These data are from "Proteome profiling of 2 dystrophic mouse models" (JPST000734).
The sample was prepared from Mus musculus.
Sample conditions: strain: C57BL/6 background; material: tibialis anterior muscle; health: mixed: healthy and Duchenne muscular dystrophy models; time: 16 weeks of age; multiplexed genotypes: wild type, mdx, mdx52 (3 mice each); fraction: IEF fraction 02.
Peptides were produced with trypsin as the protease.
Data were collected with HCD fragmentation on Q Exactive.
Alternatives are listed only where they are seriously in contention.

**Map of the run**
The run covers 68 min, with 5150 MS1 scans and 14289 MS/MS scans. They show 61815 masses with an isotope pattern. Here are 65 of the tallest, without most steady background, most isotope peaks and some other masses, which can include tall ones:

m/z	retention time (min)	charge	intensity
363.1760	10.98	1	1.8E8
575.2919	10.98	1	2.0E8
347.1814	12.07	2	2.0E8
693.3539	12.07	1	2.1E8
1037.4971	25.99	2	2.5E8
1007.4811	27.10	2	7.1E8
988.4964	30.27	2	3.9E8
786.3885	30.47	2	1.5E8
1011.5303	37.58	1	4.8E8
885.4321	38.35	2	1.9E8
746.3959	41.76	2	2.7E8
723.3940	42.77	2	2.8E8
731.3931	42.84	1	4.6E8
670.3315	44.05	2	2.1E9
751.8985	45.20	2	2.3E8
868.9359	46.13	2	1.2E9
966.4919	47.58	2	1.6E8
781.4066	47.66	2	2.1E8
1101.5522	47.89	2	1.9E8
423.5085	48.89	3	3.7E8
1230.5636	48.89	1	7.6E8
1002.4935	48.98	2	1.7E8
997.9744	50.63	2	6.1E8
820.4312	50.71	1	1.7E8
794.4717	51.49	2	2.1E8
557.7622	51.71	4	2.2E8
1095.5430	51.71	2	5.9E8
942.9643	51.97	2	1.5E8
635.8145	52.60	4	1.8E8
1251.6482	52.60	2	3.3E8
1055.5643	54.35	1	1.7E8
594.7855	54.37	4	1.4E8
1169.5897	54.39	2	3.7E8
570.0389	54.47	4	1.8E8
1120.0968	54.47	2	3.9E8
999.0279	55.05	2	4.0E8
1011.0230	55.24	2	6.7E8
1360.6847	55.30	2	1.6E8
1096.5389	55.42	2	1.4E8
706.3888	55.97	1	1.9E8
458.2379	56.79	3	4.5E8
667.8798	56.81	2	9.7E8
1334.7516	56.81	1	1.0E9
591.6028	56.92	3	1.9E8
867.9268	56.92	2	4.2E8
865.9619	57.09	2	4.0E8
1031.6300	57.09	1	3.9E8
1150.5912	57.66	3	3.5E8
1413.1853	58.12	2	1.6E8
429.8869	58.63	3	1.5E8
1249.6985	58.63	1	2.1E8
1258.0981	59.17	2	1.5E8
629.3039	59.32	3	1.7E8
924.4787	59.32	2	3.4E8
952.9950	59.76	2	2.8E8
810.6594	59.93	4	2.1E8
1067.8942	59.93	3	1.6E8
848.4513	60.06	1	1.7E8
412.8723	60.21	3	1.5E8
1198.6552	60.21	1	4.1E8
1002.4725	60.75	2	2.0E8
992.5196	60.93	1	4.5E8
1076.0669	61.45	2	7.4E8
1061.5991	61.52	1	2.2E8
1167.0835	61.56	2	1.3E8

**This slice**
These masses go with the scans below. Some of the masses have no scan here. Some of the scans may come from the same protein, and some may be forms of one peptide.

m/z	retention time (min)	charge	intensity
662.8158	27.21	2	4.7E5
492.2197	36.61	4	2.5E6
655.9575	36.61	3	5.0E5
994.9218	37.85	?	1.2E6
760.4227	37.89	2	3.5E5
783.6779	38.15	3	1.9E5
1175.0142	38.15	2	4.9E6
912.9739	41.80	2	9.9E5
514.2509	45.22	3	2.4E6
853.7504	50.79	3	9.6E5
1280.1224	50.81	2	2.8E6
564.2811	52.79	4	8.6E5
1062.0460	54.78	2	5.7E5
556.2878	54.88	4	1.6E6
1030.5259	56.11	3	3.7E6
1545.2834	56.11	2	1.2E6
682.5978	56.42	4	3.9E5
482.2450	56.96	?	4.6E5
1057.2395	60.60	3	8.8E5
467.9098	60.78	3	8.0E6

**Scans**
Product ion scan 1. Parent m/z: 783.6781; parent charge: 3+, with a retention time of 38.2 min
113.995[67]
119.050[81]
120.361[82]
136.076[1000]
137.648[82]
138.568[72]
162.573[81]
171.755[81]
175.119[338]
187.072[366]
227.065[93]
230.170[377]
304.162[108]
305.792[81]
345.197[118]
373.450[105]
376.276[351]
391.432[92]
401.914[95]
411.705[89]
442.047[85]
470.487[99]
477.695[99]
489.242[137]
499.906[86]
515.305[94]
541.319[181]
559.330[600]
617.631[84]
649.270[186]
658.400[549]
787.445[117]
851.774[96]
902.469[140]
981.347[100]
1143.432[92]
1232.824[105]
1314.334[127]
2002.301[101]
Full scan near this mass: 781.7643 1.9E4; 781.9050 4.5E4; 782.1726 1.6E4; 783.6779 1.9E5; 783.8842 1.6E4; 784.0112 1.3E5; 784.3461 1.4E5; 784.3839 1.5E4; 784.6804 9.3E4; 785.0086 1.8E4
Top candidate: [TMT6plex]-DLTVEDTGEYSC[Carbamidomethyl]TC[Carbamidomethyl]GQER - almost certain, 99%
Protein: Obscurin (Obscn, A2AAJ9)
Assignments:
175.119: y1
304.162: y2
489.242: y4
649.270: y5
345.197: b1
559.330: b3
658.400: b4
787.445: b5
902.469: b6
1143.432: y9-NH3
541.319: b3-H2O
187.072: GE internal
136.076: imm(Y)
230.170: cleaved tag

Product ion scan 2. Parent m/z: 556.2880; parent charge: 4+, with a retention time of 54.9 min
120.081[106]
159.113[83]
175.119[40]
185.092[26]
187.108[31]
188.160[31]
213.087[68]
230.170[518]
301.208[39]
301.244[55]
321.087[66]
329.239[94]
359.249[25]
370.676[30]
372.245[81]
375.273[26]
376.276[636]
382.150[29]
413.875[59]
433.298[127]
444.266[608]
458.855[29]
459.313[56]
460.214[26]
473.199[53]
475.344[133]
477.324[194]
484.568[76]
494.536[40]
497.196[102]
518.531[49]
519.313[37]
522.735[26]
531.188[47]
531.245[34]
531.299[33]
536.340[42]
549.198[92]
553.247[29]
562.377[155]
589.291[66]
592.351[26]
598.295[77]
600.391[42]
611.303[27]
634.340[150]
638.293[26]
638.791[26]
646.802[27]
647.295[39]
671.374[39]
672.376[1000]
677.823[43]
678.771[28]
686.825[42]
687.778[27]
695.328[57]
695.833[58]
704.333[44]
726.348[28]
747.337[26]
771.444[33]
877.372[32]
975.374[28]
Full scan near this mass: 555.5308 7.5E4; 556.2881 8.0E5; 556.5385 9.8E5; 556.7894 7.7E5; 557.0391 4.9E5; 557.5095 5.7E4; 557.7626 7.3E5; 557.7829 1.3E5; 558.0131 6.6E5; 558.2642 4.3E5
Top candidate: [TMT6plex]-VDIDVPDVNIEGPDTK[TMT6plex] with a calcium ion in place of two protons (+37.947 Da); the site is not settled - highly likely, 90%
Protein: AHNAK nucleoprotein (Ahnak, E9Q616)
Assignments:
376.276: y1
477.324: y2
592.351: y3
677.823: y10++
726.348: y11++
329.239: b1
444.266: b2
672.376: b4
771.444: b5
359.249: y1-NH3
459.313: y2-H2O
611.303: y9-H2O++
301.244: a1
185.092: PD-CO internal
213.087: PD internal
230.170: cleaved tag

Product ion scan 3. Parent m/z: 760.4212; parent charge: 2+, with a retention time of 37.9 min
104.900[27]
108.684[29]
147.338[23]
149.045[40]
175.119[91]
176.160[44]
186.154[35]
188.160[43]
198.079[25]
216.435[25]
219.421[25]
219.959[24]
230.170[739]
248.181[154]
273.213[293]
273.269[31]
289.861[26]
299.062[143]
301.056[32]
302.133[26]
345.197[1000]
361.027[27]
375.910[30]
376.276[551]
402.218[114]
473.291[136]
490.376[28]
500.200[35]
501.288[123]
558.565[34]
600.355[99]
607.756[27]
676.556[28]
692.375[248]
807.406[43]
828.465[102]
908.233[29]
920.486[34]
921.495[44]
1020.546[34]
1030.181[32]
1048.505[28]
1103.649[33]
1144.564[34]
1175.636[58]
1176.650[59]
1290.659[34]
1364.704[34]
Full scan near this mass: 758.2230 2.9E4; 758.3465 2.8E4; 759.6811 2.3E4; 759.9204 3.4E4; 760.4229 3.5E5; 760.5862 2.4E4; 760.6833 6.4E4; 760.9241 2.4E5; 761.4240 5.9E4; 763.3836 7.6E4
Top candidate: [TMT6plex]-N[Deamidated]GVVLDSNDK[TMT6plex] - almost certain, 99%
Protein: Titin (Ttn, A2ASS6)
Assignments:
376.276: y1
692.375: y4
807.406: y5
920.486: y6
1175.636: y9
345.197: b1
402.218: b2
501.288: b3
600.355: b4
828.465: b6
1144.564: b9
473.291: a3
230.170: cleaved tag
1176.650: y9 isotope

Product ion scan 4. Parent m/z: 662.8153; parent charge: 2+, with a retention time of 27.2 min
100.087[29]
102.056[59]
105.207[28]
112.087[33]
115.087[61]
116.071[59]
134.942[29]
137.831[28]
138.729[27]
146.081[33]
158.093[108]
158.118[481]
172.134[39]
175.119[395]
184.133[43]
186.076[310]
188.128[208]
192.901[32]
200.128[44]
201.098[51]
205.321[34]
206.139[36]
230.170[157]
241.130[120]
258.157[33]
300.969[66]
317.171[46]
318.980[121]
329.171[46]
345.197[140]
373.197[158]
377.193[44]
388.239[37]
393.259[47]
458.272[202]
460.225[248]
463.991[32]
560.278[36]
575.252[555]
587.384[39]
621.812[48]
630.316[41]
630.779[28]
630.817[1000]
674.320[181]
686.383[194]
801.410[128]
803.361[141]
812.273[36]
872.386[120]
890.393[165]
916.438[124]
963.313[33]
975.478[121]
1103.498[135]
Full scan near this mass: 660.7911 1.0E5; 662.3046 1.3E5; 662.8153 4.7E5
Top candidate: [TMT6plex]-DDDVESIM[Oxidation]R - almost certain, 99%
Protein: Myosin XVIIIb (Myo18b, E9PV66)
Assignments:
175.119: y1
345.197: b1
460.225: b2
575.252: b3
674.320: b4
803.361: b5
890.393: b6
158.093: y1-NH3
258.157: y2-CH4SO
458.272: y4-CH4SO
686.383: y6-CH4SO
801.410: y7-CH4SO
916.438: y8-CH4SO
872.386: b6-H2O
630.817: precursor-CH4SO++
102.056: imm(E)
112.087: imm(R-NH3)
230.170: cleaved tag

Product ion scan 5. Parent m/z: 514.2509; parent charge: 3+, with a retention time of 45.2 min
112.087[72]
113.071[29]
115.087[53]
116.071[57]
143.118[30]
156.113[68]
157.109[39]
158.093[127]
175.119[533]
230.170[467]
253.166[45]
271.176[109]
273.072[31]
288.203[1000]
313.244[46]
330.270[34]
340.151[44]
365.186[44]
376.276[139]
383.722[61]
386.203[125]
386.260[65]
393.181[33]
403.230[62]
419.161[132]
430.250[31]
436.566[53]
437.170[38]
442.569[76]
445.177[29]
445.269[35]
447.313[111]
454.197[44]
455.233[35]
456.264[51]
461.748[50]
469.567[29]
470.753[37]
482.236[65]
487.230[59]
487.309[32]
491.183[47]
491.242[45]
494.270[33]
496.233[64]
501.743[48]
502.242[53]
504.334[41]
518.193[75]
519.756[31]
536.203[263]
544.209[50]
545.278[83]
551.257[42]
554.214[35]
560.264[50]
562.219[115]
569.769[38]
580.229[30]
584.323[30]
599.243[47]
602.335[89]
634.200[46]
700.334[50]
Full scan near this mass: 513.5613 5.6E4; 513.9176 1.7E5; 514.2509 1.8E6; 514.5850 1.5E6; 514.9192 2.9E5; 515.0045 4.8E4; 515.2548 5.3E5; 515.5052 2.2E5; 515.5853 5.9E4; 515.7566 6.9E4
Top candidate: unknown

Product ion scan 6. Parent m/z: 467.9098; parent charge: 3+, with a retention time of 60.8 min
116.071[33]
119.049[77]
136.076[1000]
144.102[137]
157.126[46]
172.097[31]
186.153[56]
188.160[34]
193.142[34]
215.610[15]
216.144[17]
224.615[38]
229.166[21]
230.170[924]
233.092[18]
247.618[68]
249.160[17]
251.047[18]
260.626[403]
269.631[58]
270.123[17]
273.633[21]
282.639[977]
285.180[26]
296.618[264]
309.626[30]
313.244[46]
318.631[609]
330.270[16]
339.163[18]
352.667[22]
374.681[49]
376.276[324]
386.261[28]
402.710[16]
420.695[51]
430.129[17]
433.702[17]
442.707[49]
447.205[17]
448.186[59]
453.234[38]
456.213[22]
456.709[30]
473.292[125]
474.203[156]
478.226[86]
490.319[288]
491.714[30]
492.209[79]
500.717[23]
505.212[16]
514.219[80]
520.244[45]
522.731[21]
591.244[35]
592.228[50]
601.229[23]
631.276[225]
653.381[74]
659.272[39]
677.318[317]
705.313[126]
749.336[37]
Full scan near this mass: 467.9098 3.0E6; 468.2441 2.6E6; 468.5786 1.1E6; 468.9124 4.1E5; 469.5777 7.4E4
Top candidate: none found

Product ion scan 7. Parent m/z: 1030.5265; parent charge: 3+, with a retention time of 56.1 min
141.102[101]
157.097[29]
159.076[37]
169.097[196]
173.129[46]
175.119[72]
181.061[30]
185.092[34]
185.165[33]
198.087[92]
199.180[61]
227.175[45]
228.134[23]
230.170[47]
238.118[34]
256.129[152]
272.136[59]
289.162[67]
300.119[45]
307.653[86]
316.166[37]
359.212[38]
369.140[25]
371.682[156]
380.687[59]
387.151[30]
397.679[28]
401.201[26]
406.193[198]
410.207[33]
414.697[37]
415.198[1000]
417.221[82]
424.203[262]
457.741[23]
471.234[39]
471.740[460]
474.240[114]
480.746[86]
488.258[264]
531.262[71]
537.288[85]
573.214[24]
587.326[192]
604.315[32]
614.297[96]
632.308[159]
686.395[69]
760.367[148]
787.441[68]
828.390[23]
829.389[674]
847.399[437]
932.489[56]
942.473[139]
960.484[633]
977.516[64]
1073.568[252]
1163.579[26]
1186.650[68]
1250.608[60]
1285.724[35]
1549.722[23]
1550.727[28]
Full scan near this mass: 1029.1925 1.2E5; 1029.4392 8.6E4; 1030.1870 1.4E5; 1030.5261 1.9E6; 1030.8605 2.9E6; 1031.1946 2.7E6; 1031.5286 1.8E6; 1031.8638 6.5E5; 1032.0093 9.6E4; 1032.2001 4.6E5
Top candidate: [TMT6plex]-EDGTQSLIIVPASPSDSGEW[Trp->Kynurenin]TVVAQNR - highly likely, 90%
Protein: Titin (Ttn, A2ASS6)
Assignments:
175.119: y1
289.162: y2
417.221: y3
488.258: y4
587.326: y5
686.395: y6
787.441: y7
977.516: y8
1163.579: y10
1250.608: y11
1549.722: y14
359.212: b1
474.240: b2
531.262: b3
632.308: b4
760.367: b5
847.399: b6
960.484: b7
1073.568: b8
1186.650: b9
1285.724: b10
272.136: y2-NH3
471.234: y4-NH3
480.746: y8-NH3++
614.297: b4-H2O
829.389: b6-H2O
942.473: b7-H2O
604.315: a4
932.489: a7
141.102: PA-CO internal
157.097: SP-CO internal
159.076: GT internal
169.097: PA internal
185.092: SP internal
199.180: LI-CO internal
227.175: LI internal
238.118: PAS-H2O internal
256.129: PAS internal
300.119: PSD internal
387.151: SPSD internal
573.214: PSDSGE internal
230.170: cleaved tag
1550.727: y14 isotope

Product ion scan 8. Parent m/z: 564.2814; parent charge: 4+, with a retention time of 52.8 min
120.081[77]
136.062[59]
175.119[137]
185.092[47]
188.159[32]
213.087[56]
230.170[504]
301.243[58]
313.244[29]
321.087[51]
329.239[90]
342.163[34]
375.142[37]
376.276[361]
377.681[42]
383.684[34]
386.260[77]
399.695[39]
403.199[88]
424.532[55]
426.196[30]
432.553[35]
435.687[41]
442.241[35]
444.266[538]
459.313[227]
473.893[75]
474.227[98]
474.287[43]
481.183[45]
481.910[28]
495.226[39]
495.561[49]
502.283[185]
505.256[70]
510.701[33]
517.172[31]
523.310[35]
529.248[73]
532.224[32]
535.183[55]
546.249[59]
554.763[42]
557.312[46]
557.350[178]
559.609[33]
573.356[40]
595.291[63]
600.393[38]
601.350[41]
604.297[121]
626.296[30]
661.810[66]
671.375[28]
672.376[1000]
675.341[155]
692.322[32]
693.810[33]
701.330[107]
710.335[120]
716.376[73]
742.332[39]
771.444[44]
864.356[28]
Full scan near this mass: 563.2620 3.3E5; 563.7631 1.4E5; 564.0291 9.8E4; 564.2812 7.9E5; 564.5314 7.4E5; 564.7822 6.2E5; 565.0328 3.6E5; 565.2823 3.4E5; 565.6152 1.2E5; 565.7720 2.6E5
Top candidate: [TMT6plex]-VDIDVPDVNVEGPDM[Oxidation]K[TMT6plex] plus a calcium ion in place of two protons (+37.947 Da), site not determined - highly likely, 85%; alternatively something unlisted - less likely, 15%
Protein: AHNAK nucleoprotein (Ahnak, E9Q616)
Assignments:
376.276: y1
523.310: y2
693.810: y10++
742.332: y11++
329.239: b1
444.266: b2
557.350: b3
672.376: b4
771.444: b5
459.313: y2-CH4SO
661.810: y10-CH4SO++
710.335: y11-CH4SO++
301.243: a1
426.196: PDVN internal
230.170: cleaved tag

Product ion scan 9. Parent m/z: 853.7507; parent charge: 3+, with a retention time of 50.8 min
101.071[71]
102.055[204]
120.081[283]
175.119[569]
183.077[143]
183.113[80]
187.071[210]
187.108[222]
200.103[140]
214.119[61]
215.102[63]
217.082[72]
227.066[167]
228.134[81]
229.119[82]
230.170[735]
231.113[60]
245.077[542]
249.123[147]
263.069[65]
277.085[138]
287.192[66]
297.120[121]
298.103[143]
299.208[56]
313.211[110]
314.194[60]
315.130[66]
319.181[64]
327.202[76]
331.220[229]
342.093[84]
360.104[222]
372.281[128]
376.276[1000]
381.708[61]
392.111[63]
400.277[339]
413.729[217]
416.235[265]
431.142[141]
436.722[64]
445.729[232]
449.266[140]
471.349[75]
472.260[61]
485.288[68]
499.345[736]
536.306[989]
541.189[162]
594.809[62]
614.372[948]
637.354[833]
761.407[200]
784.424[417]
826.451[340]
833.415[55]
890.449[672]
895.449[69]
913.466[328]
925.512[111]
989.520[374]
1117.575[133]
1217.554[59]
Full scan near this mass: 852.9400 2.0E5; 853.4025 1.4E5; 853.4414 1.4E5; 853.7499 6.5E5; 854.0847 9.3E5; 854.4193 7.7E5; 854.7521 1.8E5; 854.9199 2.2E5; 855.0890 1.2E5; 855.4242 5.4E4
Top candidate: [TMT6plex]-GLVDM[Oxidation]EVQADEDVEFTC[Carbamidomethyl]K[TMT6plex] - almost certain, 99%
Protein: Obscurin (Obscn, A2AAJ9)
Assignments:
376.276: y1
536.306: y2
637.354: y3
319.181: y3++
784.424: y4
913.466: y5
287.192: b1
400.277: b2
499.345: b3
614.372: b4
761.407: b5
890.449: b6
989.520: b7
1117.575: b8
895.449: y5-H2O
826.451: b6-CH4SO
372.281: a2
471.349: a3
187.071: AD internal
187.108: VD-CO internal
200.103: QA internal
215.102: VD internal
217.082: DE-CO internal
227.066: DE-H2O internal
228.134: VQ internal
229.119: EV internal
231.113: FT-H2O internal
245.077: DE internal
249.123: FT internal
263.069: DM[Oxidation] internal
277.085: M[Oxidation]E internal
315.130: QAD internal
342.093: DED-H2O internal
360.104: DED internal
392.111: DM[Oxidation]E internal
431.142: ADED internal
101.071: imm(Q)
102.055: imm(E)
120.081: imm(F)
230.170: cleaved tag

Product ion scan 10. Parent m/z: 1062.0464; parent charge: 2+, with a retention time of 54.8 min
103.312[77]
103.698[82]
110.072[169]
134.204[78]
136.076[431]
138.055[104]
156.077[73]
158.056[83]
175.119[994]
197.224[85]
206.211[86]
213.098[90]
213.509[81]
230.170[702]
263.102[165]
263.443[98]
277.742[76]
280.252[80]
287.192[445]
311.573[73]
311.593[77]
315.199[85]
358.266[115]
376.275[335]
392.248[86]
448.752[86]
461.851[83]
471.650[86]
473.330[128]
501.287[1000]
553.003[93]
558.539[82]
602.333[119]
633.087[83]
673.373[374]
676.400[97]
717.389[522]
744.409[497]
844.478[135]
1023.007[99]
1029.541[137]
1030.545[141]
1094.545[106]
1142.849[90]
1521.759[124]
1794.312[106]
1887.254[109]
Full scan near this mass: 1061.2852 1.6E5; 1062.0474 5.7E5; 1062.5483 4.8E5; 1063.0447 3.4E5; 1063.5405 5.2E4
Top candidate: [TMT6plex]-GVDTAAVADVYDISNIDR - highly likely, 90%
Protein: Creatine kinase S-type, mitochondrial (Ckmt2, Q6P8J7)
Assignments:
175.119: y1
717.389: y6
1094.545: y9
1521.759: y14
287.192: b1
501.287: b3
602.333: b4
673.373: b5
744.409: b6
1029.541: b9
358.266: a2
136.076: imm(Y)
230.170: cleaved tag
1030.545: b9 isotope

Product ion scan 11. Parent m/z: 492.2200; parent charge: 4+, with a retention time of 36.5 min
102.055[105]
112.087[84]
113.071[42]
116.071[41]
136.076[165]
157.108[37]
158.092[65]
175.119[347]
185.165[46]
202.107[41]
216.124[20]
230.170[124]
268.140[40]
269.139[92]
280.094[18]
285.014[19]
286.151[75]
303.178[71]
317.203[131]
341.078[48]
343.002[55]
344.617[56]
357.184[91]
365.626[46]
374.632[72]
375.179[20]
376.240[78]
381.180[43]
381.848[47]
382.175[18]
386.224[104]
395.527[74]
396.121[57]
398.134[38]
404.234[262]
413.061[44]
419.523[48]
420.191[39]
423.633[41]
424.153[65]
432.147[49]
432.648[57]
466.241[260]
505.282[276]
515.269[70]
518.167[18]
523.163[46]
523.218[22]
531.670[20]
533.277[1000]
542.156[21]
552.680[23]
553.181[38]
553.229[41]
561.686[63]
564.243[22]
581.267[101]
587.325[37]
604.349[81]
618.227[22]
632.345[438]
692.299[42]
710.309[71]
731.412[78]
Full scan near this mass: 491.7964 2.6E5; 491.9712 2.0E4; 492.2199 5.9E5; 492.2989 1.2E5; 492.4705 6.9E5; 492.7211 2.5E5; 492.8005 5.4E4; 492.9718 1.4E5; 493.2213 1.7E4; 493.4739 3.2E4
Top candidate: [TMT6plex]-SSEVVLSGDDEDYQR, carrying a calcium ion in place of two protons (+37.947 Da) at an undetermined site - highly likely, 90%
Protein: AHNAK nucleoprotein (Ahnak, E9Q616)
Assignments:
175.119: y1
303.178: y2
466.241: y3
581.267: y4
710.309: y5
432.147: y6++
518.167: y8++
561.686: y9++
618.227: y10++
317.203: b1
404.234: b2
533.277: b3
632.345: b4
731.412: b5
157.108: y1-H2O
158.092: y1-NH3
286.151: y2-NH3
564.243: y4-NH3
692.299: y5-H2O
423.633: y6-NH3++
552.680: y9-H2O++
386.224: b2-H2O
515.269: b3-H2O
376.240: a2
505.282: a3
604.349: a4
413.061: SGDD[Cation:Ca] internal
102.055: imm(E)
112.087: imm(R-NH3)
136.076: imm(Y)
230.170: cleaved tag

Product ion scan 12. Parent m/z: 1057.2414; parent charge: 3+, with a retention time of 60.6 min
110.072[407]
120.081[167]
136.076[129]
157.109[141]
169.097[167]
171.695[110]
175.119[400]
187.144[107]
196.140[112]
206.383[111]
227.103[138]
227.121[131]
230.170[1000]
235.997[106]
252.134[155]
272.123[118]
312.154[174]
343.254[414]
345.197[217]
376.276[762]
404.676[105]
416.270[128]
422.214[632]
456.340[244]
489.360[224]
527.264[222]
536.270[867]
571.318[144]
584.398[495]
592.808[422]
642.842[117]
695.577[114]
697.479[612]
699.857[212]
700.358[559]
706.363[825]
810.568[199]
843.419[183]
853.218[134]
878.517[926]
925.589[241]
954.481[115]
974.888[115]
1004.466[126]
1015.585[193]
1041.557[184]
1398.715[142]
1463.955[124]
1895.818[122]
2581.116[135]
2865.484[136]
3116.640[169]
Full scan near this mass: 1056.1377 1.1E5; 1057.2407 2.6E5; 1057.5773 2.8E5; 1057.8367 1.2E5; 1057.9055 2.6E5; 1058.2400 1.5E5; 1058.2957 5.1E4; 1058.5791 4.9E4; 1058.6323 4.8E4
Top candidate: [TMT6plex]-DFVDHIDLVDPVDGVVLVDPEYLK[TMT6plex] - highly likely, 90%
Protein: Beta-arrestin-1 (Arrb1, Q8BWG8)
Assignments:
376.276: y1
489.360: y2
878.517: y5
345.197: b1
706.363: b4
843.419: b5
422.214: b5++
536.270: b7++
592.808: b8++
1398.715: b10
699.857: b10++
527.264: b7-H2O++
227.103: PE internal
272.123: VDG internal
312.154: VDP internal
110.072: imm(H)
120.081: imm(F)
136.076: imm(Y)
230.170: cleaved tag

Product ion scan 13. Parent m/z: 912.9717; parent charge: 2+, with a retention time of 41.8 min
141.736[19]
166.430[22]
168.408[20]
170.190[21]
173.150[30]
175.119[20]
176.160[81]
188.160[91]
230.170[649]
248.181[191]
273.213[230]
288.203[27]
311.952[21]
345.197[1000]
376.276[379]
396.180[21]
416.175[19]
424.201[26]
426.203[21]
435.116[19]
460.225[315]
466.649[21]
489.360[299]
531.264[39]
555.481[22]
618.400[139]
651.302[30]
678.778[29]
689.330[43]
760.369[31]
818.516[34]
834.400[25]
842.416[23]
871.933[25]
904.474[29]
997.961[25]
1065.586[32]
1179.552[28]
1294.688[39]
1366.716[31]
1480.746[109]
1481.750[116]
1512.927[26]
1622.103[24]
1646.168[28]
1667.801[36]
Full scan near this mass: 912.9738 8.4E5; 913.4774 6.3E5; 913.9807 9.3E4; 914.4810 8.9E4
Top candidate: [TMT6plex]-N[Deamidated]DAGTASC[Carbamidomethyl]SIELK[TMT6plex] - almost certain, 99%
Protein: Titin (Ttn, A2ASS6)
Assignments:
376.276: y1
489.360: y2
618.400: y3
818.516: y5
1065.586: y7
1294.688: y10
1480.746: y12
345.197: b1
460.225: b2
531.264: b3
689.330: b5
760.369: b6
230.170: cleaved tag
1481.750: y12 isotope

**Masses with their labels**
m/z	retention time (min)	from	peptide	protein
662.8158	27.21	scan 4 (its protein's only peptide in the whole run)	[TMT6plex]-DDDVESIM[Oxidation]R	Myo18b (rests on one peptide)
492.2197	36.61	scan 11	[TMT6plex]-SSEVVLSGDDEDYQR with a calcium ion in place of two protons (+37.947 Da); the site is not settled	Ahnak
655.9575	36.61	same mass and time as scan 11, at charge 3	[TMT6plex]-SSEVVLSGDDEDYQR with a calcium ion in place of two protons (+37.947 Da); the site is not settled	Ahnak
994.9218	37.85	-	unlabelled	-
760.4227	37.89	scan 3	[TMT6plex]-N[Deamidated]GVVLDSNDK[TMT6plex]	Ttn
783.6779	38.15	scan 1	[TMT6plex]-DLTVEDTGEYSC[Carbamidomethyl]TC[Carbamidomethyl]GQER	Obscn
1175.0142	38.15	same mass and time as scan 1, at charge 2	[TMT6plex]-DLTVEDTGEYSC[Carbamidomethyl]TC[Carbamidomethyl]GQER	Obscn
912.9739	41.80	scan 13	[TMT6plex]-N[Deamidated]DAGTASC[Carbamidomethyl]SIELK[TMT6plex]	Ttn
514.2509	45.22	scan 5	unlabelled	-
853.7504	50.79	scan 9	[TMT6plex]-GLVDM[Oxidation]EVQADEDVEFTC[Carbamidomethyl]K[TMT6plex]	Obscn
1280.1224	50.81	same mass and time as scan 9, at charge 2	[TMT6plex]-GLVDM[Oxidation]EVQADEDVEFTC[Carbamidomethyl]K[TMT6plex]	Obscn
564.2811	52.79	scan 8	[TMT6plex]-VDIDVPDVNVEGPDM[Oxidation]K[TMT6plex] and a calcium ion in place of two protons (+37.947 Da), position not fixed by the fragments	Ahnak
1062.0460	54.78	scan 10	[TMT6plex]-GVDTAAVADVYDISNIDR	Ckmt2
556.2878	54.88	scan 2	[TMT6plex]-VDIDVPDVNIEGPDTK[TMT6plex] and a calcium ion in place of two protons (+37.947 Da), position not fixed by the fragments	Ahnak
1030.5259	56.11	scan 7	[TMT6plex]-EDGTQSLIIVPASPSDSGEW[Trp->Kynurenin]TVVAQNR	Ttn
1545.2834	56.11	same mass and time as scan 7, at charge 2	[TMT6plex]-EDGTQSLIIVPASPSDSGEW[Trp->Kynurenin]TVVAQNR	Ttn
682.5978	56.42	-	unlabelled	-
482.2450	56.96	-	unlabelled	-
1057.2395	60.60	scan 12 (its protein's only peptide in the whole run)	[TMT6plex]-DFVDHIDLVDPVDGVVLVDPEYLK[TMT6plex]	Arrb1 (rests on one peptide)
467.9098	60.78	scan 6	unlabelled	-

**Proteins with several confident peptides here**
- Scans 1 and 9: 2 peptides of Obscurin (Obscn, A2AAJ9). These scans cover residues 4806-4823 and 5109-5126 of its 8886 residues.
- Scans 2, 8 and 11: 3 peptides of AHNAK nucleoprotein (Ahnak, E9Q616). These scans cover residues 110-124, 1539-1554 and 4594-4609 of its 5656 residues.
- Scans 3, 7 and 13: 3 peptides of Titin (Ttn, A2ASS6). These scans cover residues 1515-1541, 2749-2758 and 5826-5838 of its 35213 residues.